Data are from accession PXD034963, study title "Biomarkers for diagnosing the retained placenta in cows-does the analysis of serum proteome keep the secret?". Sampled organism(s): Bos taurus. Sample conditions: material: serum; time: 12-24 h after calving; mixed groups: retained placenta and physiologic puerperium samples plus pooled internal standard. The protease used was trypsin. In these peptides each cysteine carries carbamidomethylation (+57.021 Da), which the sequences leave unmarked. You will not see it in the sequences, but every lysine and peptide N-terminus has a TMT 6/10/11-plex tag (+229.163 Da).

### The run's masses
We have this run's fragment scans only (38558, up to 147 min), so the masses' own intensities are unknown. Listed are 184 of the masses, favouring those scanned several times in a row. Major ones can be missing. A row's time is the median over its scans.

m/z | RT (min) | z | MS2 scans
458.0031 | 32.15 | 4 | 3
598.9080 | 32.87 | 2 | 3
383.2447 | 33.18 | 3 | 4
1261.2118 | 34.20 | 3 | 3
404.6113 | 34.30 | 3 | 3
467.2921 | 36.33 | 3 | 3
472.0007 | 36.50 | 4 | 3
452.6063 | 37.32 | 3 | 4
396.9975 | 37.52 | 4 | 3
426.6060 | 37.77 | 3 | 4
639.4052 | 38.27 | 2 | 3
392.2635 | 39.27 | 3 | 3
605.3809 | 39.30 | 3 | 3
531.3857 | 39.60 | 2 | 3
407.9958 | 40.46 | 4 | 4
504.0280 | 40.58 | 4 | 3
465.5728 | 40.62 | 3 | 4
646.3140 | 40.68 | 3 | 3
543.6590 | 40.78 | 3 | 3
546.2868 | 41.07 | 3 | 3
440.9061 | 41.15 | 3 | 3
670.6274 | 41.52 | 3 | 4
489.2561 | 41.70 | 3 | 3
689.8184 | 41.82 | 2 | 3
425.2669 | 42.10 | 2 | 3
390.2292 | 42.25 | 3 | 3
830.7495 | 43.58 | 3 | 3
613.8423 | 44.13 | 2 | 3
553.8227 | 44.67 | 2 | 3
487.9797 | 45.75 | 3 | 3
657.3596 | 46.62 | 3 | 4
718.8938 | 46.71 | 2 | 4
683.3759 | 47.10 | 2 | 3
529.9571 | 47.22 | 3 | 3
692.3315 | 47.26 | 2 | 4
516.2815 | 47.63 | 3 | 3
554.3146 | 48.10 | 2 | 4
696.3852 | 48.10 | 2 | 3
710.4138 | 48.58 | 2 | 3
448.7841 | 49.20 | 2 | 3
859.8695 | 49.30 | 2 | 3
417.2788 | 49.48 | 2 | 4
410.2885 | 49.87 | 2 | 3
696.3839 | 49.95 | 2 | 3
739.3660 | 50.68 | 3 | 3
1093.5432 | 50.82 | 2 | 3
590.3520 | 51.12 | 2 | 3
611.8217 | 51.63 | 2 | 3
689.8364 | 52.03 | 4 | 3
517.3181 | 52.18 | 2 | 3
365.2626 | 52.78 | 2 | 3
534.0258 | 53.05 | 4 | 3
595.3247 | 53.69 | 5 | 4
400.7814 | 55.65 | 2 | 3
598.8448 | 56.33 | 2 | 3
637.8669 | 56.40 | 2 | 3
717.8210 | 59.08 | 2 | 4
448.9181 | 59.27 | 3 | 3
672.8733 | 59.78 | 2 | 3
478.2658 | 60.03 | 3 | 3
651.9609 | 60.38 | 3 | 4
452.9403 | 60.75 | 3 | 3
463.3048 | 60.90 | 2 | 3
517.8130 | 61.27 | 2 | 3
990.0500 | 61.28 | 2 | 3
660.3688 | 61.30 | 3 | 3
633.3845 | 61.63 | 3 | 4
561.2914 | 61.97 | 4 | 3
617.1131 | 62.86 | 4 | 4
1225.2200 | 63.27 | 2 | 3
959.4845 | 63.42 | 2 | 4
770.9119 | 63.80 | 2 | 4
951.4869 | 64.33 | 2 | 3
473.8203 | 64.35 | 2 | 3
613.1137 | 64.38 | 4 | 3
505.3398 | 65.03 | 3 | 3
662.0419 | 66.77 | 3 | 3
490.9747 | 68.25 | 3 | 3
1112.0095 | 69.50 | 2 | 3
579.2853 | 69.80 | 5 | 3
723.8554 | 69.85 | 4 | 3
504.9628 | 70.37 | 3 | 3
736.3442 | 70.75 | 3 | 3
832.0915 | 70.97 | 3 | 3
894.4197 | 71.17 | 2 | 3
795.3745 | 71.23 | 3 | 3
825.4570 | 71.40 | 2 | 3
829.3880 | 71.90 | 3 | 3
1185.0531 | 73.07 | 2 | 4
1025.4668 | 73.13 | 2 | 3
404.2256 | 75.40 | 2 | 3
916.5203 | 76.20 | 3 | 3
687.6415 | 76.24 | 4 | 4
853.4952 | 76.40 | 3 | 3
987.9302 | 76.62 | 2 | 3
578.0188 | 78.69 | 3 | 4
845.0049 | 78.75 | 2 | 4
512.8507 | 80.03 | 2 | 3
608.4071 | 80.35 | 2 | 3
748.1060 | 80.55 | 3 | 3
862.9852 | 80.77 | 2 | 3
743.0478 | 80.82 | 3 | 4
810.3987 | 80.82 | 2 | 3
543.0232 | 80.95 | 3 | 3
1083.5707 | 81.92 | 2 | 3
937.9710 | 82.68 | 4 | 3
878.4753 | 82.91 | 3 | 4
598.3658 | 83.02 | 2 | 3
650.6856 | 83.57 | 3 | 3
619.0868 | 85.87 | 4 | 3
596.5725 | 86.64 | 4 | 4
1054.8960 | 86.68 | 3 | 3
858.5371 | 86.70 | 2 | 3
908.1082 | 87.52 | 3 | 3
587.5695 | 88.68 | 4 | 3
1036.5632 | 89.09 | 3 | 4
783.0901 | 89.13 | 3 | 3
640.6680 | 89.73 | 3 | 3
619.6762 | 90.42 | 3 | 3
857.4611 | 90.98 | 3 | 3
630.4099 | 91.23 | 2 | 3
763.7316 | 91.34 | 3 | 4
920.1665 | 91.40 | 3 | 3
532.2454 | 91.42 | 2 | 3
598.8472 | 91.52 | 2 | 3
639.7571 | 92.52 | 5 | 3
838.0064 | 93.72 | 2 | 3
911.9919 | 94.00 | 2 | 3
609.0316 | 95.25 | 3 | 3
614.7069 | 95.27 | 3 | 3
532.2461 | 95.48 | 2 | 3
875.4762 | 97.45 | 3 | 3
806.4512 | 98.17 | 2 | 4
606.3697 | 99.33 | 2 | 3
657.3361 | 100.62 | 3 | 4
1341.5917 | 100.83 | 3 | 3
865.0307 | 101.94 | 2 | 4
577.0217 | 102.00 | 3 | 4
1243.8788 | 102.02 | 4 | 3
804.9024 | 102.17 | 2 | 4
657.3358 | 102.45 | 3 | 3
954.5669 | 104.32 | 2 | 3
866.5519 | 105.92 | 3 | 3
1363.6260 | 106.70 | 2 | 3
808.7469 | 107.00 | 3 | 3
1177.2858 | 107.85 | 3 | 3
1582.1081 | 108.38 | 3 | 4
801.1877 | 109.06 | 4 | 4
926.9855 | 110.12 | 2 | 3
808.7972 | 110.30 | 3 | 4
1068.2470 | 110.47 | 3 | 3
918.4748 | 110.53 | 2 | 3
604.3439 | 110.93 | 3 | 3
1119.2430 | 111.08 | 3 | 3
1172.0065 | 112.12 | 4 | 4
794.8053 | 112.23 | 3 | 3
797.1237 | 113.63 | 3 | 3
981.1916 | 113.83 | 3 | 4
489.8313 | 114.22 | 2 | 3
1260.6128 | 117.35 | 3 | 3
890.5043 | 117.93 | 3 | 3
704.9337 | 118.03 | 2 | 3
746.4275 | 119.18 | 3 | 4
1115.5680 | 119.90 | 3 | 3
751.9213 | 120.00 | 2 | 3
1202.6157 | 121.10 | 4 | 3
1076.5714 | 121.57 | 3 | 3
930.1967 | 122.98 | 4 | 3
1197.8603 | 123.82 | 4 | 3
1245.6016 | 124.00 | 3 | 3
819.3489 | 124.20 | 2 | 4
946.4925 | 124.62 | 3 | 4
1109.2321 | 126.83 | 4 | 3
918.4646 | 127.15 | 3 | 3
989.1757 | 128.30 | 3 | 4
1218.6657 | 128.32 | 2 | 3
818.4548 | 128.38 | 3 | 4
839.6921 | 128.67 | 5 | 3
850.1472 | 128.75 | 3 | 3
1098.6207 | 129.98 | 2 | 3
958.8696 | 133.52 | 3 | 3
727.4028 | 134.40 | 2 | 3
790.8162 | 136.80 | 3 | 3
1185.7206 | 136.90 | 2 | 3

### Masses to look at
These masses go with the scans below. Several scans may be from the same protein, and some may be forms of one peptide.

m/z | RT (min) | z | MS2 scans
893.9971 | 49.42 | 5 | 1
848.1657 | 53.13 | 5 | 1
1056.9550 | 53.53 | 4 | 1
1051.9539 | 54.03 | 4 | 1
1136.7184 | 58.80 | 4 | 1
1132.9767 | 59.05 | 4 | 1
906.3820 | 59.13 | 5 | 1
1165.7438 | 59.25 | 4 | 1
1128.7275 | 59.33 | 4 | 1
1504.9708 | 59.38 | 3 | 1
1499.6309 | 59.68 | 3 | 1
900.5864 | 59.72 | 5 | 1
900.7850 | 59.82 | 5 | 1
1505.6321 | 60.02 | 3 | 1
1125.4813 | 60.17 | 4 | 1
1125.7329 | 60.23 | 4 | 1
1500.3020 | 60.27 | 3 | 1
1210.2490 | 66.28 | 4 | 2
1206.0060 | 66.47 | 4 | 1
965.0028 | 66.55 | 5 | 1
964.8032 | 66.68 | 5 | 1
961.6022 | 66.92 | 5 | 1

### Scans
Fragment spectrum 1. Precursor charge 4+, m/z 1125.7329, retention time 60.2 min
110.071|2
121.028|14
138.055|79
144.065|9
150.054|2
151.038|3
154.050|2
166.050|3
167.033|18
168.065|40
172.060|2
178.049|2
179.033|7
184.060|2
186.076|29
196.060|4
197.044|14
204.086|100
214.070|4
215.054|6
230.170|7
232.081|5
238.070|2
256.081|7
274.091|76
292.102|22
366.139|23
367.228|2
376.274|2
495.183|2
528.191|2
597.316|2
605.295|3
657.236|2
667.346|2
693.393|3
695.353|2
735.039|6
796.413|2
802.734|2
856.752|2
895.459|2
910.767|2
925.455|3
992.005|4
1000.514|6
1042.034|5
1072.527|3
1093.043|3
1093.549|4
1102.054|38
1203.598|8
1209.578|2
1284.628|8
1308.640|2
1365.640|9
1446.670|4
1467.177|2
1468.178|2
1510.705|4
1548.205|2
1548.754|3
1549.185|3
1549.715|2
Peptide matches:
#1 HTEQAEFHVSDNK with an N-glycan of about 2499 Da, composition not settled, taking the precursor as the M+1 isotope peak | fairly high, 90%
Marked peaks: 110.071 [imm H]; 138.055 [ox HexNAc fragment]; 144.065 [ox HexNAc fragment]; 168.065 [ox HexNAc-2H2O]; 186.076 [ox HexNAc-H2O]; 204.086 [ox HexNAc]; 230.170 [intact tag]; 366.139 [ox HexHexNAc]; 367.228 [b1]; 376.274 [y1]; 528.191 [ox Hex2HexNAc]; 597.316 [b3]; 605.295 [b8 2+]; 667.346 [Y0 3+]; 735.039 [Y1 3+]; 796.413 [b5]; 802.734 [Y2 3+]; 856.752 [Y3 3+]; 910.767 [Y4 3+]; 925.455 [b6]; 1000.514 [Y0 2+]; 1072.527 [b7]; 1102.054 [Y1 2+]; 1203.598 [Y2 2+]; 1209.578 [b8]; 1284.628 [Y3 2+]; 1308.640 [b9]; 1365.640 [Y4 2+]; 1446.670 [Y5 2+]; 1510.705 [b11]

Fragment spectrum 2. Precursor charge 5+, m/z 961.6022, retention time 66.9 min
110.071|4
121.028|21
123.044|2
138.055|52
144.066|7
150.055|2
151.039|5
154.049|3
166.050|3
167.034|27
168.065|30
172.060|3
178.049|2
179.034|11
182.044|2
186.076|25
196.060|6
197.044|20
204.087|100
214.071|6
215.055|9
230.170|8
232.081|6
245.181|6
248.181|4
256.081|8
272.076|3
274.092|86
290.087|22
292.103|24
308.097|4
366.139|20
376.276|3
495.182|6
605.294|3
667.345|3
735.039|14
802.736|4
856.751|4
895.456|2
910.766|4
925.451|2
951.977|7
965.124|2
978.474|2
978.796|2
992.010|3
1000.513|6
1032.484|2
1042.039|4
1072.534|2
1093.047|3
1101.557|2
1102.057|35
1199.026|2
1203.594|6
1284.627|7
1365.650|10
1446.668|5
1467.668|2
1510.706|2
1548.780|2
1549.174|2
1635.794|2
Peptide matches:
#1 HTEQAEFHVSDNK with an N-glycan of about 2804 Da, composition not settled | fairly high, 90%
Marked peaks: 110.071 [imm H]; 138.055 [ox HexNAc fragment]; 144.066 [ox HexNAc fragment]; 168.065 [ox HexNAc-2H2O]; 186.076 [ox HexNAc-H2O]; 204.087 [ox HexNAc]; 230.170 [intact tag]; 274.092 [ox NeuAc-H2O]; 292.103 [ox NeuAc]; 366.139 [ox HexHexNAc]; 376.276 [y1]; 605.294 [b8 2+]; 667.345 [Y0 3+]; 735.039 [Y1 3+]; 802.736 [Y2 3+]; 856.751 [Y3 3+]; 910.766 [Y4 3+]; 925.451 [b6]; 1000.513 [Y0 2+]; 1072.534 [b7]; 1102.057 [Y1 2+]; 1203.594 [Y2 2+]; 1284.627 [Y3 2+]; 1365.650 [Y4 2+]; 1446.668 [Y5 2+]; 1510.706 [b11]

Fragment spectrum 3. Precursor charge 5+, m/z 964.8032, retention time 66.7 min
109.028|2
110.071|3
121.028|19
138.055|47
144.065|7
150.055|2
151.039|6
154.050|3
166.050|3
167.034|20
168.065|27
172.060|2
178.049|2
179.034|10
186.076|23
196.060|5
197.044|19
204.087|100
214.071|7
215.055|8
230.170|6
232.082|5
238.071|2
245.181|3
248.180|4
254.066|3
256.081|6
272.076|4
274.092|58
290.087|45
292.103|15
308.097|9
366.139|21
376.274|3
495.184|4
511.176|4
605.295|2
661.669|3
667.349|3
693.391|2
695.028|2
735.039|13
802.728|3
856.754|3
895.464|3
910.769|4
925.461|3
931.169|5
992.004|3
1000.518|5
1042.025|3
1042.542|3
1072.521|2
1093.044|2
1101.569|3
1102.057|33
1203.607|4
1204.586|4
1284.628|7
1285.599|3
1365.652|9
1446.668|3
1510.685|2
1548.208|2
Peptide matches:
#1 HTEQAEFHVSDNK carrying about 2820 Da of N-glycan of unsettled composition | fairly high, 90%
Marked peaks: 110.071 [imm H]; 138.055 [ox HexNAc fragment]; 144.065 [ox HexNAc fragment]; 168.065 [ox HexNAc-2H2O]; 186.076 [ox HexNAc-H2O]; 204.087 [ox HexNAc]; 230.170 [intact tag]; 274.092 [ox NeuAc-H2O]; 292.103 [ox NeuAc]; 366.139 [ox HexHexNAc]; 376.274 [y1]; 605.295 [b8 2+]; 667.349 [Y0 3+]; 735.039 [Y1 3+]; 802.728 [Y2 3+]; 856.754 [Y3 3+]; 910.769 [Y4 3+]; 925.461 [b6]; 1000.518 [Y0 2+]; 1072.521 [b7]; 1102.057 [Y1 2+]; 1284.628 [Y3 2+]; 1365.652 [Y4 2+]; 1446.668 [Y5 2+]

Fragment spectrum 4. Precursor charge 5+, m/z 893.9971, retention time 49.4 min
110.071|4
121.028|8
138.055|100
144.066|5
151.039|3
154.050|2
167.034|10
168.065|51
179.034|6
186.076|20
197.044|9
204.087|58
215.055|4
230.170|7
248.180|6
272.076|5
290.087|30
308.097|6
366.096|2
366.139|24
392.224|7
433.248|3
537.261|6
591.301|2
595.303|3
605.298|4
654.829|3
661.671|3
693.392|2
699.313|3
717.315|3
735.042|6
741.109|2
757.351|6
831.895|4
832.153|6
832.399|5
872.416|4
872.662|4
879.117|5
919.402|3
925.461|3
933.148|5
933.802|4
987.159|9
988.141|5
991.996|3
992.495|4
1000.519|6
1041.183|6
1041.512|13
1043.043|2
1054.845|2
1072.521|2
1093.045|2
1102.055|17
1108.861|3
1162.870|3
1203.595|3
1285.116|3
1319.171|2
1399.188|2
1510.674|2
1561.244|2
Peptide matches:
#1 HTEQAEFHVSDNK, glycosylated (about 2466 Da of glycan, composition uncertain) | fairly high, 90%
Marked peaks: 110.071 [imm H]; 138.055 [ox HexNAc fragment]; 144.066 [ox HexNAc fragment]; 168.065 [ox HexNAc-2H2O]; 186.076 [ox HexNAc-H2O]; 204.087 [ox HexNAc]; 230.170 [intact tag]; 366.139 [ox HexHexNAc]; 605.298 [b8 2+]; 654.829 [b9 2+]; 735.042 [Y1 3+]; 925.461 [b6]; 1000.519 [Y0 2+]; 1072.521 [b7]; 1102.055 [Y1 2+]; 1203.595 [Y2 2+]

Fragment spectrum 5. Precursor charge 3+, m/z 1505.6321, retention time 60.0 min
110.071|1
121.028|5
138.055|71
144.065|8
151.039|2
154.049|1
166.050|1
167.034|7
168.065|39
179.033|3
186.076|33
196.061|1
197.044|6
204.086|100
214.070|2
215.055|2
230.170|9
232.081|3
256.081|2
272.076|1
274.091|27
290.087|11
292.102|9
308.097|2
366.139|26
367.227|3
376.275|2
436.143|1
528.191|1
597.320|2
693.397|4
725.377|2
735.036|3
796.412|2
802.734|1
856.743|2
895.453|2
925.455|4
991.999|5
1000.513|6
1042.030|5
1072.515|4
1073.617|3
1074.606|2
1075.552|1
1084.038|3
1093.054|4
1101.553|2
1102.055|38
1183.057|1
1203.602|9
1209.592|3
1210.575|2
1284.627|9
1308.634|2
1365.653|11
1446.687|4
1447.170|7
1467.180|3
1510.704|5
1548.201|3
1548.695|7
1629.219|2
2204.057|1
Peptide matches:
#1 HTEQAEFHVSDNK, glycosylated (about 2515 Da of glycan, composition uncertain) | fairly high, 90%
Marked peaks: 110.071 [imm H]; 138.055 [ox HexNAc fragment]; 144.065 [ox HexNAc fragment]; 168.065 [ox HexNAc-2H2O]; 186.076 [ox HexNAc-H2O]; 204.086 [ox HexNAc]; 230.170 [intact tag]; 366.139 [ox HexHexNAc]; 367.227 [b1]; 376.275 [y1]; 528.191 [ox Hex2HexNAc]; 597.320 [b3]; 725.377 [b4]; 735.036 [Y1 3+]; 796.412 [b5]; 802.734 [Y2 3+]; 856.743 [Y3 3+]; 925.455 [b6]; 1000.513 [Y0 2+]; 1072.515 [b7]; 1075.552 [y7]; 1102.055 [Y1 2+]; 1203.602 [Y2 2+]; 1209.592 [b8]; 1284.627 [Y3 2+]; 1308.634 [b9]; 1365.653 [Y4 2+]; 1446.687 [Y5 2+]; 1510.704 [b11]

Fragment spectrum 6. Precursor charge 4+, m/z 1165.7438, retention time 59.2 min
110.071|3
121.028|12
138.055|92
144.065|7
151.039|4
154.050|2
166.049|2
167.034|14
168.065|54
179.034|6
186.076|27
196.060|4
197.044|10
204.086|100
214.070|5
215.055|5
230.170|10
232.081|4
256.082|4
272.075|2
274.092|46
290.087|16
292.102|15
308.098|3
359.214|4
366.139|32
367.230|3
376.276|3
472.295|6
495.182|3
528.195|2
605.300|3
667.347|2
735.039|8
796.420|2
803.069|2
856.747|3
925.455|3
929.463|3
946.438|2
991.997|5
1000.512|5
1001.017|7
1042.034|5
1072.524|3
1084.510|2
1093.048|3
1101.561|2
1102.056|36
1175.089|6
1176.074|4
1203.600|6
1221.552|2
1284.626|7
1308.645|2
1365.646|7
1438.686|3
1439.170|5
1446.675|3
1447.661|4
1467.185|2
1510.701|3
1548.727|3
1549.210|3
Peptide matches:
#1 HTEQAEFHVSDN(HexNAc4Hex5Fuc1NeuAc2NeuGc1)K with an M+2 precursor | fairly high, 90%
Marked peaks: 110.071 [imm H]; 138.055 [ox HexNAc fragment]; 144.065 [ox HexNAc fragment]; 168.065 [ox HexNAc-2H2O]; 186.076 [ox HexNAc-H2O]; 204.086 [ox HexNAc]; 230.170 [intact tag]; 274.092 [ox NeuAc-H2O]; 290.087 [ox NeuGc-H2O]; 292.102 [ox NeuAc]; 308.098 [ox NeuGc]; 366.139 [ox HexHexNAc]; 367.230 [b1]; 376.276 [y1]; 528.195 [ox Hex2HexNAc]; 605.300 [b8 2+]; 667.347 [Y0 3+]; 735.039 [Y1 3+]; 796.420 [b5]; 856.747 [Y3 3+]; 925.455 [b6]; 1000.512 [Y0 2+]; 1001.017 [Y0 2+ iso1]; 1072.524 [b7]; 1102.056 [Y1 2+]; 1175.089 [Y1+Fuc 2+]; 1203.600 [Y2 2+]; 1284.626 [Y3 2+]; 1308.645 [b9]; 1365.646 [Y4 2+]; 1446.675 [Y5 2+]; 1510.701 [b11]

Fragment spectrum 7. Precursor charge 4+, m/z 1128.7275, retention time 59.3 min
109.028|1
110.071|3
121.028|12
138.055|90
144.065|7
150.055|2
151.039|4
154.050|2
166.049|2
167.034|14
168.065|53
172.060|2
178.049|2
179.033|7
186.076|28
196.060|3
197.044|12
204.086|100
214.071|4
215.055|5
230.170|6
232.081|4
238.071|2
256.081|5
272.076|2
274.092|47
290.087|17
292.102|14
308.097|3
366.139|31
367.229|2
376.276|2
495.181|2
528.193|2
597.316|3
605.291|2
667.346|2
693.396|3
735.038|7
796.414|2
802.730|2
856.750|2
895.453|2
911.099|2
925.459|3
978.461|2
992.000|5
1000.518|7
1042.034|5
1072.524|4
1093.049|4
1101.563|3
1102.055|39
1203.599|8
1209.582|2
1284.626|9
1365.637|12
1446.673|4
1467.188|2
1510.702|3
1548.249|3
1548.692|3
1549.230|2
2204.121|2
Peptide matches:
#1 HTEQAEFHVSDN(HexNAc4Hex5NeuAc2NeuGc1)K | fairly high, 90%
Marked peaks: 110.071 [imm H]; 138.055 [ox HexNAc fragment]; 144.065 [ox HexNAc fragment]; 168.065 [ox HexNAc-2H2O]; 186.076 [ox HexNAc-H2O]; 204.086 [ox HexNAc]; 230.170 [intact tag]; 274.092 [ox NeuAc-H2O]; 290.087 [ox NeuGc-H2O]; 292.102 [ox NeuAc]; 308.097 [ox NeuGc]; 366.139 [ox HexHexNAc]; 367.229 [b1]; 376.276 [y1]; 528.193 [ox Hex2HexNAc]; 597.316 [b3]; 605.291 [b8 2+]; 667.346 [Y0 3+]; 735.038 [Y1 3+]; 796.414 [b5]; 802.730 [Y2 3+]; 856.750 [Y3 3+]; 925.459 [b6]; 1000.518 [Y0 2+]; 1072.524 [b7]; 1102.055 [Y1 2+]; 1203.599 [Y2 2+]; 1209.582 [b8]; 1284.626 [Y3 2+]; 1365.637 [Y4 2+]; 1446.673 [Y5 2+]; 1510.702 [b11]

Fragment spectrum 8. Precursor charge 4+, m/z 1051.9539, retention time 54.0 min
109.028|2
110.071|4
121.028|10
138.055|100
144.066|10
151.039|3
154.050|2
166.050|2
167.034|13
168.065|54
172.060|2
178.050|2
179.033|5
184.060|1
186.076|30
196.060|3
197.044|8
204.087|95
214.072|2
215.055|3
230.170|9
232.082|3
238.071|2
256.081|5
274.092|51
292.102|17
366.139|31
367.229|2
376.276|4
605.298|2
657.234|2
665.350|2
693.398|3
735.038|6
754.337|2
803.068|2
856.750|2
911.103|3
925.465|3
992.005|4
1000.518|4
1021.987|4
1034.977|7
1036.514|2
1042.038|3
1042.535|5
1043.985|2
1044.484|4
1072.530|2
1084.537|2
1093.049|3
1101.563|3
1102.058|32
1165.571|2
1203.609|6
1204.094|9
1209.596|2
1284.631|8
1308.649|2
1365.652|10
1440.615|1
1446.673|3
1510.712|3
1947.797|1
Peptide matches:
#1 HTEQAEFHVSDN(HexNAc4Hex5NeuAc2)K | fairly high, 90%
Marked peaks: 110.071 [imm H]; 138.055 [ox HexNAc fragment]; 144.066 [ox HexNAc fragment]; 168.065 [ox HexNAc-2H2O]; 186.076 [ox HexNAc-H2O]; 204.087 [ox HexNAc]; 230.170 [intact tag]; 274.092 [ox NeuAc-H2O]; 292.102 [ox NeuAc]; 366.139 [ox HexHexNAc]; 367.229 [b1]; 376.276 [y1]; 605.298 [b8 2+]; 657.234 [ox HexHexNAcNeuAc]; 735.038 [Y1 3+]; 856.750 [Y3 3+]; 925.465 [b6]; 1000.518 [Y0 2+]; 1072.530 [b7]; 1102.058 [Y1 2+]; 1203.609 [Y2 2+]; 1209.596 [b8]; 1284.631 [Y3 2+]; 1308.649 [b9]; 1365.652 [Y4 2+]; 1446.673 [Y5 2+]; 1510.712 [b11]

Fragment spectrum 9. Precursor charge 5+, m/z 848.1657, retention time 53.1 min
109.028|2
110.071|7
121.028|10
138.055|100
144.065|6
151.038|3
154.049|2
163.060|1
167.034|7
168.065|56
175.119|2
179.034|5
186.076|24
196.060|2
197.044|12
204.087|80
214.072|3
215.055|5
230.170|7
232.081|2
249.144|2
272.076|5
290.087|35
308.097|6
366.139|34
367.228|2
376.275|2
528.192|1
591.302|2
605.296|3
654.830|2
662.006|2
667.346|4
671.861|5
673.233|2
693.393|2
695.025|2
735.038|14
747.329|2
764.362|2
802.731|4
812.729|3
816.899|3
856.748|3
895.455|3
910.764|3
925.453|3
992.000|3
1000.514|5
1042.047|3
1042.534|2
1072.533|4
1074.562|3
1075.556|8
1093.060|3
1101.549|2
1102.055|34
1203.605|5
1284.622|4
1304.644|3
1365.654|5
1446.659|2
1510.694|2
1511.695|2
Peptide matches:
#1 HTEQAEFHVSDN(HexNAc4Hex5NeuGc2)K | fairly high, 90%
Marked peaks: 110.071 [imm H]; 138.055 [ox HexNAc fragment]; 144.065 [ox HexNAc fragment]; 168.065 [ox HexNAc-2H2O]; 186.076 [ox HexNAc-H2O]; 204.087 [ox HexNAc]; 230.170 [intact tag]; 290.087 [ox NeuGc-H2O]; 308.097 [ox NeuGc]; 366.139 [ox HexHexNAc]; 367.228 [b1]; 376.275 [y1]; 528.192 [ox Hex2HexNAc]; 605.296 [b8 2+]; 654.830 [b9 2+]; 667.346 [Y0 3+]; 735.038 [Y1 3+]; 802.731 [Y2 3+]; 856.748 [Y3 3+]; 910.764 [Y4 3+]; 925.453 [b6]; 1000.514 [Y0 2+]; 1072.533 [b7]; 1075.556 [y7]; 1102.055 [Y1 2+]; 1203.605 [Y2 2+]; 1284.622 [Y3 2+]; 1365.654 [Y4 2+]; 1446.659 [Y5 2+]; 1510.694 [b11]; 1511.695 [b11 iso1]

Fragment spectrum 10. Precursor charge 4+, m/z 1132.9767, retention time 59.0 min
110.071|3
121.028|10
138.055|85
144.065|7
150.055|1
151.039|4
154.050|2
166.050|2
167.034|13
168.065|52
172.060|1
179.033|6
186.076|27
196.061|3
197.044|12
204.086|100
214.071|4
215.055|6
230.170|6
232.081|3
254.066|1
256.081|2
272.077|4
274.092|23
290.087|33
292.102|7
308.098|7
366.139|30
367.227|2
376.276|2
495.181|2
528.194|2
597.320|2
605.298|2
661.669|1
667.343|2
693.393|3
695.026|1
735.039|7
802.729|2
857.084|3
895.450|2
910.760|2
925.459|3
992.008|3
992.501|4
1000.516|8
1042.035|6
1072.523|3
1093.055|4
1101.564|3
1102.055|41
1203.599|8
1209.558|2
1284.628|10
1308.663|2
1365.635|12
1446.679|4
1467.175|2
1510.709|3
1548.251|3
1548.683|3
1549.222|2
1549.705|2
Peptide matches:
#1 HTEQAEFHVSDN(HexNAc4Hex5NeuAc1NeuGc2)K with an M+1 precursor | fairly high, 90%
Marked peaks: 110.071 [imm H]; 138.055 [ox HexNAc fragment]; 144.065 [ox HexNAc fragment]; 168.065 [ox HexNAc-2H2O]; 186.076 [ox HexNAc-H2O]; 204.086 [ox HexNAc]; 230.170 [intact tag]; 274.092 [ox NeuAc-H2O]; 290.087 [ox NeuGc-H2O]; 292.102 [ox NeuAc]; 308.098 [ox NeuGc]; 366.139 [ox HexHexNAc]; 367.227 [b1]; 376.276 [y1]; 528.194 [ox Hex2HexNAc]; 597.320 [b3]; 605.298 [b8 2+]; 667.343 [Y0 3+]; 735.039 [Y1 3+]; 802.729 [Y2 3+]; 910.760 [Y4 3+]; 925.459 [b6]; 1000.516 [Y0 2+]; 1072.523 [b7]; 1102.055 [Y1 2+]; 1203.599 [Y2 2+]; 1284.628 [Y3 2+]; 1308.663 [b9]; 1365.635 [Y4 2+]; 1446.679 [Y5 2+]; 1510.709 [b11]

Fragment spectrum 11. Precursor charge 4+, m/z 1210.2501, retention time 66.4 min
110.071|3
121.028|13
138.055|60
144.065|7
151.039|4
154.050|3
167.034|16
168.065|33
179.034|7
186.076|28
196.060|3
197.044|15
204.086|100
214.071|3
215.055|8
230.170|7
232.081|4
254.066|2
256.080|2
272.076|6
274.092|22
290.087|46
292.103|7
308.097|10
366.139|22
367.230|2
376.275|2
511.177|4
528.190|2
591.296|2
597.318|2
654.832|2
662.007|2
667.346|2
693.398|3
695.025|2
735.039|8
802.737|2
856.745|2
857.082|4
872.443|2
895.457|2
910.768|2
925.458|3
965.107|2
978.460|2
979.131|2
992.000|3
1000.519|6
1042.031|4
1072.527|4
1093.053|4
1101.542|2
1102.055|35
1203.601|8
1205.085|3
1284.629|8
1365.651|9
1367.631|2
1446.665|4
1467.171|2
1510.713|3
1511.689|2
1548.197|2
Peptide matches:
#1 HTEQAEFHVSDN(HexNAc4Hex7NeuAc2NeuGc1)K with an M+2 precursor | fairly high, 90%
Marked peaks: 110.071 [imm H]; 138.055 [ox HexNAc fragment]; 144.065 [ox HexNAc fragment]; 168.065 [ox HexNAc-2H2O]; 186.076 [ox HexNAc-H2O]; 204.086 [ox HexNAc]; 230.170 [intact tag]; 274.092 [ox NeuAc-H2O]; 290.087 [ox NeuGc-H2O]; 292.103 [ox NeuAc]; 308.097 [ox NeuGc]; 366.139 [ox HexHexNAc]; 367.230 [b1]; 376.275 [y1]; 528.190 [ox Hex2HexNAc]; 597.318 [b3]; 654.832 [b9 2+]; 667.346 [Y0 3+]; 735.039 [Y1 3+]; 802.737 [Y2 3+]; 856.745 [Y3 3+]; 857.082 [Y3 3+ iso1]; 910.768 [Y4 3+]; 925.458 [b6]; 1000.519 [Y0 2+]; 1072.527 [b7]; 1102.055 [Y1 2+]; 1203.601 [Y2 2+]; 1284.629 [Y3 2+]; 1365.651 [Y4 2+]; 1446.665 [Y5 2+]; 1510.713 [b11]

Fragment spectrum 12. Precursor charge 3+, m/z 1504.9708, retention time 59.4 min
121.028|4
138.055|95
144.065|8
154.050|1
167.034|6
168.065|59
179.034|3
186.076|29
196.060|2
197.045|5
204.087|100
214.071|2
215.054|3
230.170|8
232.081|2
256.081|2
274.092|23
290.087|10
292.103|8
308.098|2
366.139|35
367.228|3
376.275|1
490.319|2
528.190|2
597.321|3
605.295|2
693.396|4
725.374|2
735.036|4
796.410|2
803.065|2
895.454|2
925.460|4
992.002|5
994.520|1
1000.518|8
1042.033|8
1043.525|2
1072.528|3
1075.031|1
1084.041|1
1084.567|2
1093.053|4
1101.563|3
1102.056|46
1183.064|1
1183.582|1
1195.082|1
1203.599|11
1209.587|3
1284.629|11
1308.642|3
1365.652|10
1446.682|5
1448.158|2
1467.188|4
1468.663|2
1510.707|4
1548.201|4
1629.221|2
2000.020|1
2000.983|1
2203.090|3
Peptide matches:
#1 HTEQAEFHVSDN(HexNAc4Hex5NeuAc2NeuGc1)K with an M+1 precursor | fairly high, 90%
Marked peaks: 138.055 [ox HexNAc fragment]; 144.065 [ox HexNAc fragment]; 168.065 [ox HexNAc-2H2O]; 186.076 [ox HexNAc-H2O]; 204.087 [ox HexNAc]; 230.170 [intact tag]; 274.092 [ox NeuAc-H2O]; 290.087 [ox NeuGc-H2O]; 292.103 [ox NeuAc]; 308.098 [ox NeuGc]; 366.139 [ox HexHexNAc]; 367.228 [b1]; 376.275 [y1]; 490.319 [y2]; 528.190 [ox Hex2HexNAc]; 597.321 [b3]; 605.295 [b8 2+]; 725.374 [b4]; 735.036 [Y1 3+]; 796.410 [b5]; 925.460 [b6]; 1000.518 [Y0 2+]; 1072.528 [b7]; 1102.056 [Y1 2+]; 1203.599 [Y2 2+]; 1209.587 [b8]; 1284.629 [Y3 2+]; 1308.642 [b9]; 1365.652 [Y4 2+]; 1446.682 [Y5 2+]; 1510.707 [b11]; 2000.020 [Y0]; 2203.090 [Y1]

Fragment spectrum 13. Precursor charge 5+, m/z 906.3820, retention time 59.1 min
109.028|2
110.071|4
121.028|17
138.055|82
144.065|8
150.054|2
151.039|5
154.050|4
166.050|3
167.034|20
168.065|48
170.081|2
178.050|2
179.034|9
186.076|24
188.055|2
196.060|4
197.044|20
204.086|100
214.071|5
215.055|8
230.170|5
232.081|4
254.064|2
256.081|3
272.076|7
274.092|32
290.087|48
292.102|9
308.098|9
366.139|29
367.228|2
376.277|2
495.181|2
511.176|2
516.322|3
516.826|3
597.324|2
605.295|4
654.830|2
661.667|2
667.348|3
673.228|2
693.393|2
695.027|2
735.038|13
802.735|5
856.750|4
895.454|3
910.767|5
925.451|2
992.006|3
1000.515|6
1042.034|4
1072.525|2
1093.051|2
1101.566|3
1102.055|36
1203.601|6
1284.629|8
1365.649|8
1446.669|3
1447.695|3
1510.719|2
Peptide matches:
#1 HTEQAEFHVSDN(HexNAc4Hex5NeuAc1NeuGc2)K | fairly high, 90%
Marked peaks: 110.071 [imm H]; 138.055 [ox HexNAc fragment]; 144.065 [ox HexNAc fragment]; 168.065 [ox HexNAc-2H2O]; 186.076 [ox HexNAc-H2O]; 204.086 [ox HexNAc]; 230.170 [intact tag]; 274.092 [ox NeuAc-H2O]; 290.087 [ox NeuGc-H2O]; 292.102 [ox NeuAc]; 308.098 [ox NeuGc]; 366.139 [ox HexHexNAc]; 367.228 [b1]; 376.277 [y1]; 597.324 [b3]; 605.295 [b8 2+]; 654.830 [b9 2+]; 667.348 [Y0 3+]; 735.038 [Y1 3+]; 802.735 [Y2 3+]; 856.750 [Y3 3+]; 910.767 [Y4 3+]; 925.451 [b6]; 1000.515 [Y0 2+]; 1072.525 [b7]; 1102.055 [Y1 2+]; 1203.601 [Y2 2+]; 1284.629 [Y3 2+]; 1365.649 [Y4 2+]; 1446.669 [Y5 2+]; 1510.719 [b11]

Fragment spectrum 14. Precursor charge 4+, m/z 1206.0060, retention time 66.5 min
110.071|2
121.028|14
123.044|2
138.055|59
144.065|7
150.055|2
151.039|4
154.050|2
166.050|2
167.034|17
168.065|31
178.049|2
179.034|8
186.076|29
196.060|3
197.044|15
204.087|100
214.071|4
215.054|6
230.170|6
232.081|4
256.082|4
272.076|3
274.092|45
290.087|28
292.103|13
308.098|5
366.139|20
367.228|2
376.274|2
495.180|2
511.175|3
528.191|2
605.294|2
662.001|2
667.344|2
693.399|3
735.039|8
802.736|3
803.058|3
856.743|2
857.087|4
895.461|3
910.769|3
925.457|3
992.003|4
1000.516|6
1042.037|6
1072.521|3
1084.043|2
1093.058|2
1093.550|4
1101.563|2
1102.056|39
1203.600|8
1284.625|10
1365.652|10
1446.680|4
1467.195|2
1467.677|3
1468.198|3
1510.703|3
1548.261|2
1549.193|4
Peptide matches:
#1 HTEQAEFHVSDNK plus an N-glycan near 2821 Da; its composition is open | fairly high, 90%
Marked peaks: 110.071 [imm H]; 138.055 [ox HexNAc fragment]; 144.065 [ox HexNAc fragment]; 168.065 [ox HexNAc-2H2O]; 186.076 [ox HexNAc-H2O]; 204.087 [ox HexNAc]; 230.170 [intact tag]; 274.092 [ox NeuAc-H2O]; 292.103 [ox NeuAc]; 366.139 [ox HexHexNAc]; 367.228 [b1]; 376.274 [y1]; 528.191 [ox Hex2HexNAc]; 605.294 [b8 2+]; 667.344 [Y0 3+]; 735.039 [Y1 3+]; 802.736 [Y2 3+]; 856.743 [Y3 3+]; 910.769 [Y4 3+]; 925.457 [b6]; 1000.516 [Y0 2+]; 1072.521 [b7]; 1102.056 [Y1 2+]; 1203.600 [Y2 2+]; 1284.625 [Y3 2+]; 1365.652 [Y4 2+]; 1446.680 [Y5 2+]; 1510.703 [b11]

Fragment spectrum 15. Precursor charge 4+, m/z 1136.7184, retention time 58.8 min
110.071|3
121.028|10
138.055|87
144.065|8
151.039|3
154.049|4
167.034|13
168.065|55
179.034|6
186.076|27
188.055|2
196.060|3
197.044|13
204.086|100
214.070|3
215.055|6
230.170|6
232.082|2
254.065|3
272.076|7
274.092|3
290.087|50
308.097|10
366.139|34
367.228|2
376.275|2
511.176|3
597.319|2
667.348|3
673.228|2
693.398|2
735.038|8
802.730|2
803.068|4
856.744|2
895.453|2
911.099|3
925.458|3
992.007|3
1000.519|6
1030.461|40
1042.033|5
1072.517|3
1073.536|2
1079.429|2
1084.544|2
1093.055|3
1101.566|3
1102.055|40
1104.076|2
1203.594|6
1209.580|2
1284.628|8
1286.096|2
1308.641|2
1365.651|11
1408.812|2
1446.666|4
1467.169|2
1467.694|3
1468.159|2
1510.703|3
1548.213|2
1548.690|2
Peptide matches:
#1 HTEQAEFHVSDNK, glycosylated (about 2544 Da of glycan, composition uncertain) | fairly high, 90%
Marked peaks: 110.071 [imm H]; 138.055 [ox HexNAc fragment]; 144.065 [ox HexNAc fragment]; 168.065 [ox HexNAc-2H2O]; 186.076 [ox HexNAc-H2O]; 204.086 [ox HexNAc]; 230.170 [intact tag]; 290.087 [ox NeuGc-H2O]; 308.097 [ox NeuGc]; 366.139 [ox HexHexNAc]; 367.228 [b1]; 376.275 [y1]; 597.319 [b3]; 667.348 [Y0 3+]; 735.038 [Y1 3+]; 802.730 [Y2 3+]; 803.068 [Y2 3+ iso1]; 856.744 [Y3 3+]; 925.458 [b6]; 1000.519 [Y0 2+]; 1072.517 [b7]; 1102.055 [Y1 2+]; 1203.594 [Y2 2+]; 1209.580 [b8]; 1284.628 [Y3 2+]; 1308.641 [b9]; 1365.651 [Y4 2+]; 1446.666 [Y5 2+]; 1510.703 [b11]

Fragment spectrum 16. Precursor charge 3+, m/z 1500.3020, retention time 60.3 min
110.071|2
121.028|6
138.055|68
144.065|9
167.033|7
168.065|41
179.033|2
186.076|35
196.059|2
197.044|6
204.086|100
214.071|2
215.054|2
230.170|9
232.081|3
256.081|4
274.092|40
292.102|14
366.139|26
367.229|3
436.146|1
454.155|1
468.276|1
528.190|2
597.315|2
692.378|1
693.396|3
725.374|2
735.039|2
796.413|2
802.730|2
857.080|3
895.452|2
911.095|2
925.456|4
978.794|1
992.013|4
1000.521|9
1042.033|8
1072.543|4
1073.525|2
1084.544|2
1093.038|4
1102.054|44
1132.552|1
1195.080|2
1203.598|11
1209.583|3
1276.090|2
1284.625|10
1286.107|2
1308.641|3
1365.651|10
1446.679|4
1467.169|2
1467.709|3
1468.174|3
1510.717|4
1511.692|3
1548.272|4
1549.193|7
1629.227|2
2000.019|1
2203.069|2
Peptide matches:
#1 HTEQAEFHVSDNK, glycosylated (about 2499 Da of glycan, composition uncertain) | fairly high, 90%
Marked peaks: 110.071 [imm H]; 138.055 [ox HexNAc fragment]; 144.065 [ox HexNAc fragment]; 168.065 [ox HexNAc-2H2O]; 186.076 [ox HexNAc-H2O]; 204.086 [ox HexNAc]; 230.170 [intact tag]; 366.139 [ox HexHexNAc]; 367.229 [b1]; 468.276 [b2]; 528.190 [ox Hex2HexNAc]; 597.315 [b3]; 692.378 [y4]; 725.374 [b4]; 735.039 [Y1 3+]; 796.413 [b5]; 802.730 [Y2 3+]; 925.456 [b6]; 1000.521 [Y0 2+]; 1102.054 [Y1 2+]; 1203.598 [Y2 2+]; 1209.583 [b8]; 1284.625 [Y3 2+]; 1308.641 [b9]; 1365.651 [Y4 2+]; 1446.679 [Y5 2+]; 1510.717 [b11]; 2000.019 [Y0]

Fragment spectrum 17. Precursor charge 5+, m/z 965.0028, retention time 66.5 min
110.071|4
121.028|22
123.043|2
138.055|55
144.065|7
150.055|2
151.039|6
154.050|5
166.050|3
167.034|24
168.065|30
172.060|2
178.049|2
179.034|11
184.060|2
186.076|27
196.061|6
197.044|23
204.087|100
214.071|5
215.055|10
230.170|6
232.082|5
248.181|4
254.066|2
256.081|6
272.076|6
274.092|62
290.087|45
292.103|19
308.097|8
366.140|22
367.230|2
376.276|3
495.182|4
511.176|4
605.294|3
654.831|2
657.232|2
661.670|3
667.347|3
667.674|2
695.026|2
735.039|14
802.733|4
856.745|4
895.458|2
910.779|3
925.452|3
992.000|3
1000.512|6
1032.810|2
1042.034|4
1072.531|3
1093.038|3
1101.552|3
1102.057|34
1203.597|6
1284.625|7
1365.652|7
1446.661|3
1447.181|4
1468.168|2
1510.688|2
Peptide matches:
#1 HTEQAEFHVSDNK, glycosylated (about 2821 Da of glycan, composition uncertain) | fairly high, 90%
Marked peaks: 110.071 [imm H]; 138.055 [ox HexNAc fragment]; 144.065 [ox HexNAc fragment]; 168.065 [ox HexNAc-2H2O]; 186.076 [ox HexNAc-H2O]; 204.087 [ox HexNAc]; 230.170 [intact tag]; 274.092 [ox NeuAc-H2O]; 292.103 [ox NeuAc]; 366.140 [ox HexHexNAc]; 367.230 [b1]; 376.276 [y1]; 605.294 [b8 2+]; 654.831 [b9 2+]; 657.232 [ox HexHexNAcNeuAc]; 667.347 [Y0 3+]; 735.039 [Y1 3+]; 802.733 [Y2 3+]; 856.745 [Y3 3+]; 910.779 [Y4 3+]; 925.452 [b6]; 1000.512 [Y0 2+]; 1072.531 [b7]; 1102.057 [Y1 2+]; 1203.597 [Y2 2+]; 1284.625 [Y3 2+]; 1365.652 [Y4 2+]; 1446.661 [Y5 2+]; 1510.688 [b11]

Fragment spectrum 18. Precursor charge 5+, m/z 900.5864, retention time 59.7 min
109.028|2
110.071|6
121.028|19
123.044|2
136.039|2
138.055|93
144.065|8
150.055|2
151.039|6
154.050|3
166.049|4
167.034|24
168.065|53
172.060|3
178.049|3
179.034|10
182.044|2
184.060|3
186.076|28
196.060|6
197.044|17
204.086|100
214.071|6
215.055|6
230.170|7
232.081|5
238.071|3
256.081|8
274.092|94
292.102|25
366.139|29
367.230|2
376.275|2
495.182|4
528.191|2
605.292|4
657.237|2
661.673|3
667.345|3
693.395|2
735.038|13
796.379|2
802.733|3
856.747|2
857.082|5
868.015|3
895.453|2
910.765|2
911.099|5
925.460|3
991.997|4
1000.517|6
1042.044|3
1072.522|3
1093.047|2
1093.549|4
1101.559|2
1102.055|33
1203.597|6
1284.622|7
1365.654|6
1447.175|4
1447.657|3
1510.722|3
Peptide matches:
#1 HTEQAEFHVSDNK, glycosylated (about 2499 Da of glycan, composition uncertain) | fairly high, 90%
Marked peaks: 110.071 [imm H]; 138.055 [ox HexNAc fragment]; 144.065 [ox HexNAc fragment]; 168.065 [ox HexNAc-2H2O]; 186.076 [ox HexNAc-H2O]; 204.086 [ox HexNAc]; 230.170 [intact tag]; 366.139 [ox HexHexNAc]; 367.230 [b1]; 376.275 [y1]; 528.191 [ox Hex2HexNAc]; 605.292 [b8 2+]; 667.345 [Y0 3+]; 735.038 [Y1 3+]; 802.733 [Y2 3+]; 856.747 [Y3 3+]; 857.082 [Y3 3+ iso1]; 910.765 [Y4 3+]; 911.099 [Y4 3+ iso1]; 925.460 [b6]; 1000.517 [Y0 2+]; 1072.522 [b7]; 1102.055 [Y1 2+]; 1203.597 [Y2 2+]; 1284.622 [Y3 2+]; 1365.654 [Y4 2+]; 1510.722 [b11]

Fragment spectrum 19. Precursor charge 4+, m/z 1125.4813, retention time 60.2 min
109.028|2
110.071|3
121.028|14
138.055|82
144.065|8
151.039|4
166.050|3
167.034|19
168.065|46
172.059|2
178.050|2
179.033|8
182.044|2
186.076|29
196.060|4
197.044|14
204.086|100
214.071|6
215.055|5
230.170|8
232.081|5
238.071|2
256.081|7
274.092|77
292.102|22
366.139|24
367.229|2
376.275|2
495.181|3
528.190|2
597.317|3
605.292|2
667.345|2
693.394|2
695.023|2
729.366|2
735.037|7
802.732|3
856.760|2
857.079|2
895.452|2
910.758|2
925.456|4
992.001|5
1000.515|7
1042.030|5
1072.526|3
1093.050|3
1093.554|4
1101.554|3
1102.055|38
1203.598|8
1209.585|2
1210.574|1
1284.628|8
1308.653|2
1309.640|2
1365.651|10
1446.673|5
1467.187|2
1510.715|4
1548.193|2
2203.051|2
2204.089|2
Peptide matches:
#1 HTEQAEFHVSDNK, glycosylated (about 2499 Da of glycan, composition uncertain) | fairly high, 90%
Marked peaks: 110.071 [imm H]; 138.055 [ox HexNAc fragment]; 144.065 [ox HexNAc fragment]; 168.065 [ox HexNAc-2H2O]; 186.076 [ox HexNAc-H2O]; 204.086 [ox HexNAc]; 230.170 [intact tag]; 366.139 [ox HexHexNAc]; 367.229 [b1]; 376.275 [y1]; 528.190 [ox Hex2HexNAc]; 597.317 [b3]; 605.292 [b8 2+]; 667.345 [Y0 3+]; 735.037 [Y1 3+]; 802.732 [Y2 3+]; 910.758 [Y4 3+]; 925.456 [b6]; 1000.515 [Y0 2+]; 1072.526 [b7]; 1102.055 [Y1 2+]; 1203.598 [Y2 2+]; 1209.585 [b8]; 1284.628 [Y3 2+]; 1308.653 [b9]; 1365.651 [Y4 2+]; 1446.673 [Y5 2+]; 1510.715 [b11]

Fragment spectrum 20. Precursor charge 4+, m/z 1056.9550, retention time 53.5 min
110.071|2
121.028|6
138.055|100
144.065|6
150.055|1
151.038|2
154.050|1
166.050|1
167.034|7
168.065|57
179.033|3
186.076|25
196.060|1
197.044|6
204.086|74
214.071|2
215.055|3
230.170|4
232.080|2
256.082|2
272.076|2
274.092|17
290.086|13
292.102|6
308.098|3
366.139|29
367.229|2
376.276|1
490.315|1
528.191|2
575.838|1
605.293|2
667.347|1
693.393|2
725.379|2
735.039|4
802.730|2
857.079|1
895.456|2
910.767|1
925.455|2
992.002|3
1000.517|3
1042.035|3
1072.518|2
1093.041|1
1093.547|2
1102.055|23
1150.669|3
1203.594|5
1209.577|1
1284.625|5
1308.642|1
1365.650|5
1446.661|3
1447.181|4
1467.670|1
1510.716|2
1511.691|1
Peptide matches:
#1 HTEQAEFHVSDNK with an N-glycan of about 2223 Da, composition not settled, taking the precursor as the M+2 isotope peak | fairly high, 90%
Marked peaks: 110.071 [imm H]; 138.055 [ox HexNAc fragment]; 144.065 [ox HexNAc fragment]; 168.065 [ox HexNAc-2H2O]; 186.076 [ox HexNAc-H2O]; 204.086 [ox HexNAc]; 230.170 [intact tag]; 366.139 [ox HexHexNAc]; 367.229 [b1]; 376.276 [y1]; 490.315 [y2]; 528.191 [ox Hex2HexNAc]; 605.293 [b8 2+]; 667.347 [Y0 3+]; 725.379 [b4]; 735.039 [Y1 3+]; 802.730 [Y2 3+]; 910.767 [Y4 3+]; 925.455 [b6]; 1000.517 [Y0 2+]; 1072.518 [b7]; 1102.055 [Y1 2+]; 1203.594 [Y2 2+]; 1209.577 [b8]; 1284.625 [Y3 2+]; 1308.642 [b9]; 1365.650 [Y4 2+]; 1446.661 [Y5 2+]; 1510.716 [b11]

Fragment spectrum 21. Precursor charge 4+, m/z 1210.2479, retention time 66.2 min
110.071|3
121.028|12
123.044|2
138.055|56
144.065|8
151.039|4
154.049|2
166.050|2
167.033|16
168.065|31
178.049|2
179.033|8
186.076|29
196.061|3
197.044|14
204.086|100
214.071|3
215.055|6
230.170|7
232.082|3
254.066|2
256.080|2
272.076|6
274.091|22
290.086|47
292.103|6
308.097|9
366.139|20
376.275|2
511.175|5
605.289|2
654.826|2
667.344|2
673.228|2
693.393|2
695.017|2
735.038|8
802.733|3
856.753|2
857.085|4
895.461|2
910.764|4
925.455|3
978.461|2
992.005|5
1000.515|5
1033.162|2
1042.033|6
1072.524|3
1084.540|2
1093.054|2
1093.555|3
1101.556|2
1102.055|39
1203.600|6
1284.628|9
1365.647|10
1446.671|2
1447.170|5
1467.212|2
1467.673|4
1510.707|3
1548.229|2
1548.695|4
Peptide matches:
#1 HTEQAEFHVSDN(HexNAc4Hex7NeuAc2NeuGc1)K with an M+2 precursor | fairly high, 90%
Marked peaks: 110.071 [imm H]; 138.055 [ox HexNAc fragment]; 144.065 [ox HexNAc fragment]; 168.065 [ox HexNAc-2H2O]; 186.076 [ox HexNAc-H2O]; 204.086 [ox HexNAc]; 230.170 [intact tag]; 274.091 [ox NeuAc-H2O]; 290.086 [ox NeuGc-H2O]; 292.103 [ox NeuAc]; 308.097 [ox NeuGc]; 366.139 [ox HexHexNAc]; 376.275 [y1]; 605.289 [b8 2+]; 654.826 [b9 2+]; 667.344 [Y0 3+]; 735.038 [Y1 3+]; 802.733 [Y2 3+]; 856.753 [Y3 3+]; 857.085 [Y3 3+ iso1]; 910.764 [Y4 3+]; 925.455 [b6]; 1000.515 [Y0 2+]; 1072.524 [b7]; 1102.055 [Y1 2+]; 1203.600 [Y2 2+]; 1284.628 [Y3 2+]; 1365.647 [Y4 2+]; 1446.671 [Y5 2+]; 1447.170 [Y5 2+ iso1]; 1510.707 [b11]

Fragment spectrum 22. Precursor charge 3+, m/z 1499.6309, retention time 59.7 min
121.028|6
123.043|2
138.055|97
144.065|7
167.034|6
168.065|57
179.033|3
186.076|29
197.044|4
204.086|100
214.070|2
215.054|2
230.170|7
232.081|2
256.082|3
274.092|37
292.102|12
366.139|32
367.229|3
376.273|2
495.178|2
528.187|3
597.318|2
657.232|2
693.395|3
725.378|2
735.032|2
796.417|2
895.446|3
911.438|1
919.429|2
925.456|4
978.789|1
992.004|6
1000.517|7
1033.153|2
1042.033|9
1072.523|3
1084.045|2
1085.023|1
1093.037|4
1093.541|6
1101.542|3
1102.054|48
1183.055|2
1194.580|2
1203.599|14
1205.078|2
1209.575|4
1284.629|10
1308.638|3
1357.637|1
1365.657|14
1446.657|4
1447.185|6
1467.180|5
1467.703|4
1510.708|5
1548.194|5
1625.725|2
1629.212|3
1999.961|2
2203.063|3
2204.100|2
Peptide matches:
#1 HTEQAEFHVSDN(HexNAc4Hex5NeuAc3)K with an M+1 precursor | fairly high, 90%
Marked peaks: 138.055 [ox HexNAc fragment]; 144.065 [ox HexNAc fragment]; 168.065 [ox HexNAc-2H2O]; 186.076 [ox HexNAc-H2O]; 204.086 [ox HexNAc]; 230.170 [intact tag]; 274.092 [ox NeuAc-H2O]; 292.102 [ox NeuAc]; 366.139 [ox HexHexNAc]; 367.229 [b1]; 376.273 [y1]; 528.187 [ox Hex2HexNAc]; 597.318 [b3]; 657.232 [ox HexHexNAcNeuAc]; 725.378 [b4]; 735.032 [Y1 3+]; 796.417 [b5]; 925.456 [b6]; 1000.517 [Y0 2+]; 1072.523 [b7]; 1102.054 [Y1 2+]; 1203.599 [Y2 2+]; 1209.575 [b8]; 1284.629 [Y3 2+]; 1308.638 [b9]; 1365.657 [Y4 2+]; 1446.657 [Y5 2+]; 1510.708 [b11]; 2203.063 [Y1]

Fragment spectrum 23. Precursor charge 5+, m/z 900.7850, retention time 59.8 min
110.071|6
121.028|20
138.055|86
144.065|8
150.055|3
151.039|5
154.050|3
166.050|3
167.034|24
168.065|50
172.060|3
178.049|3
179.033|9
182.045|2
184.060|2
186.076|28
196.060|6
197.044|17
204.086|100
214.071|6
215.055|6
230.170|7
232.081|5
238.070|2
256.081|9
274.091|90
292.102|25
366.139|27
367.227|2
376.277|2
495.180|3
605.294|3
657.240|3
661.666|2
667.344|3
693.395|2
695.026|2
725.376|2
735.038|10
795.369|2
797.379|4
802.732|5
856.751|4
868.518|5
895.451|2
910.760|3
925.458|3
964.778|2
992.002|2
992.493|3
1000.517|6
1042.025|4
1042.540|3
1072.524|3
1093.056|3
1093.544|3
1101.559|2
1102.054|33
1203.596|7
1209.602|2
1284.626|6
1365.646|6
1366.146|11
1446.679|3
Peptide matches:
#1 HTEQAEFHVSDNK plus an N-glycan near 2499 Da; its composition is open, taking the precursor as the M+1 isotope peak | fairly high, 90%
Marked peaks: 110.071 [imm H]; 138.055 [ox HexNAc fragment]; 144.065 [ox HexNAc fragment]; 168.065 [ox HexNAc-2H2O]; 186.076 [ox HexNAc-H2O]; 204.086 [ox HexNAc]; 230.170 [intact tag]; 366.139 [ox HexHexNAc]; 367.227 [b1]; 376.277 [y1]; 605.294 [b8 2+]; 667.344 [Y0 3+]; 725.376 [b4]; 735.038 [Y1 3+]; 802.732 [Y2 3+]; 856.751 [Y3 3+]; 910.760 [Y4 3+]; 925.458 [b6]; 964.778 [Y5 3+]; 1000.517 [Y0 2+]; 1072.524 [b7]; 1102.054 [Y1 2+]; 1203.596 [Y2 2+]; 1209.602 [b8]; 1284.626 [Y3 2+]; 1365.646 [Y4 2+]; 1366.146 [Y4 2+ iso1]; 1446.679 [Y5 2+]

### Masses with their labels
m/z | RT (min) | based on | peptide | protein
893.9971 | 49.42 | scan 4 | HTEQAEFHVSDNK plus an N-glycan near 2466 Da; its composition is open | SERPINA3-1 (or a close relative)
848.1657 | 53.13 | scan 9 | HTEQAEFHVSDN(HexNAc4Hex5NeuGc2)K | SERPINA3-1 (or a close relative)
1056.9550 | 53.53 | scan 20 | HTEQAEFHVSDNK, glycosylated (about 2223 Da of glycan, composition uncertain), taking the precursor as the M+2 isotope peak | SERPINA3-1 (or a close relative)
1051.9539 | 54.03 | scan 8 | HTEQAEFHVSDN(HexNAc4Hex5NeuAc2)K | SERPINA3-1 (or a close relative)
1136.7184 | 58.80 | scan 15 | HTEQAEFHVSDNK carrying about 2544 Da of N-glycan of unsettled composition | SERPINA3-1 (or a close relative)
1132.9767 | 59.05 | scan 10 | HTEQAEFHVSDN(HexNAc4Hex5NeuAc1NeuGc2)K with an M+1 precursor | SERPINA3-1 (or a close relative)
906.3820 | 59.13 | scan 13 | HTEQAEFHVSDN(HexNAc4Hex5NeuAc1NeuGc2)K | SERPINA3-1 (or a close relative)
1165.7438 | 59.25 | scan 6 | HTEQAEFHVSDN(HexNAc4Hex5Fuc1NeuAc2NeuGc1)K with an M+2 precursor | SERPINA3-1 (or a close relative)
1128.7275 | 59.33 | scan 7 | HTEQAEFHVSDN(HexNAc4Hex5NeuAc2NeuGc1)K | SERPINA3-1 (or a close relative)
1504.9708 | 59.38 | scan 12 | HTEQAEFHVSDN(HexNAc4Hex5NeuAc2NeuGc1)K with an M+1 precursor | SERPINA3-1 (or a close relative)
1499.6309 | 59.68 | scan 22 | HTEQAEFHVSDN(HexNAc4Hex5NeuAc3)K with an M+1 precursor | SERPINA3-1 (or a close relative)
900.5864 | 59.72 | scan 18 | HTEQAEFHVSDNK, glycosylated (about 2499 Da of glycan, composition uncertain) | SERPINA3-1 (or a close relative)
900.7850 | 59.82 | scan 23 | HTEQAEFHVSDNK, glycosylated (about 2499 Da of glycan, composition uncertain), taking the precursor as the M+1 isotope peak | SERPINA3-1 (or a close relative)
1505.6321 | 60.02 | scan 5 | HTEQAEFHVSDNK carrying about 2515 Da of N-glycan of unsettled composition | SERPINA3-1 (or a close relative)
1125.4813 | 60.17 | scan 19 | HTEQAEFHVSDNK carrying about 2499 Da of N-glycan of unsettled composition | SERPINA3-1 (or a close relative)
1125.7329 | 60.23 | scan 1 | HTEQAEFHVSDNK, glycosylated (about 2499 Da of glycan, composition uncertain), taking the precursor as the M+1 isotope peak | SERPINA3-1 (or a close relative)
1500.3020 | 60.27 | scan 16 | HTEQAEFHVSDNK with an N-glycan of about 2499 Da, composition not settled | SERPINA3-1 (or a close relative)
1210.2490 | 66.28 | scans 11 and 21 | HTEQAEFHVSDN(HexNAc4Hex7NeuAc2NeuGc1)K with an M+2 precursor | SERPINA3-1 (or a close relative)
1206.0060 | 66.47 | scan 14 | HTEQAEFHVSDNK plus an N-glycan near 2821 Da; its composition is open | SERPINA3-1 (or a close relative)
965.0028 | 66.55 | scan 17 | HTEQAEFHVSDNK with an N-glycan of about 2821 Da, composition not settled | SERPINA3-1 (or a close relative)
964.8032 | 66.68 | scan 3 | HTEQAEFHVSDNK with an N-glycan of about 2820 Da, composition not settled | SERPINA3-1 (or a close relative)
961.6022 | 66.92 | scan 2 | HTEQAEFHVSDNK with an N-glycan of about 2804 Da, composition not settled | SERPINA3-1 (or a close relative)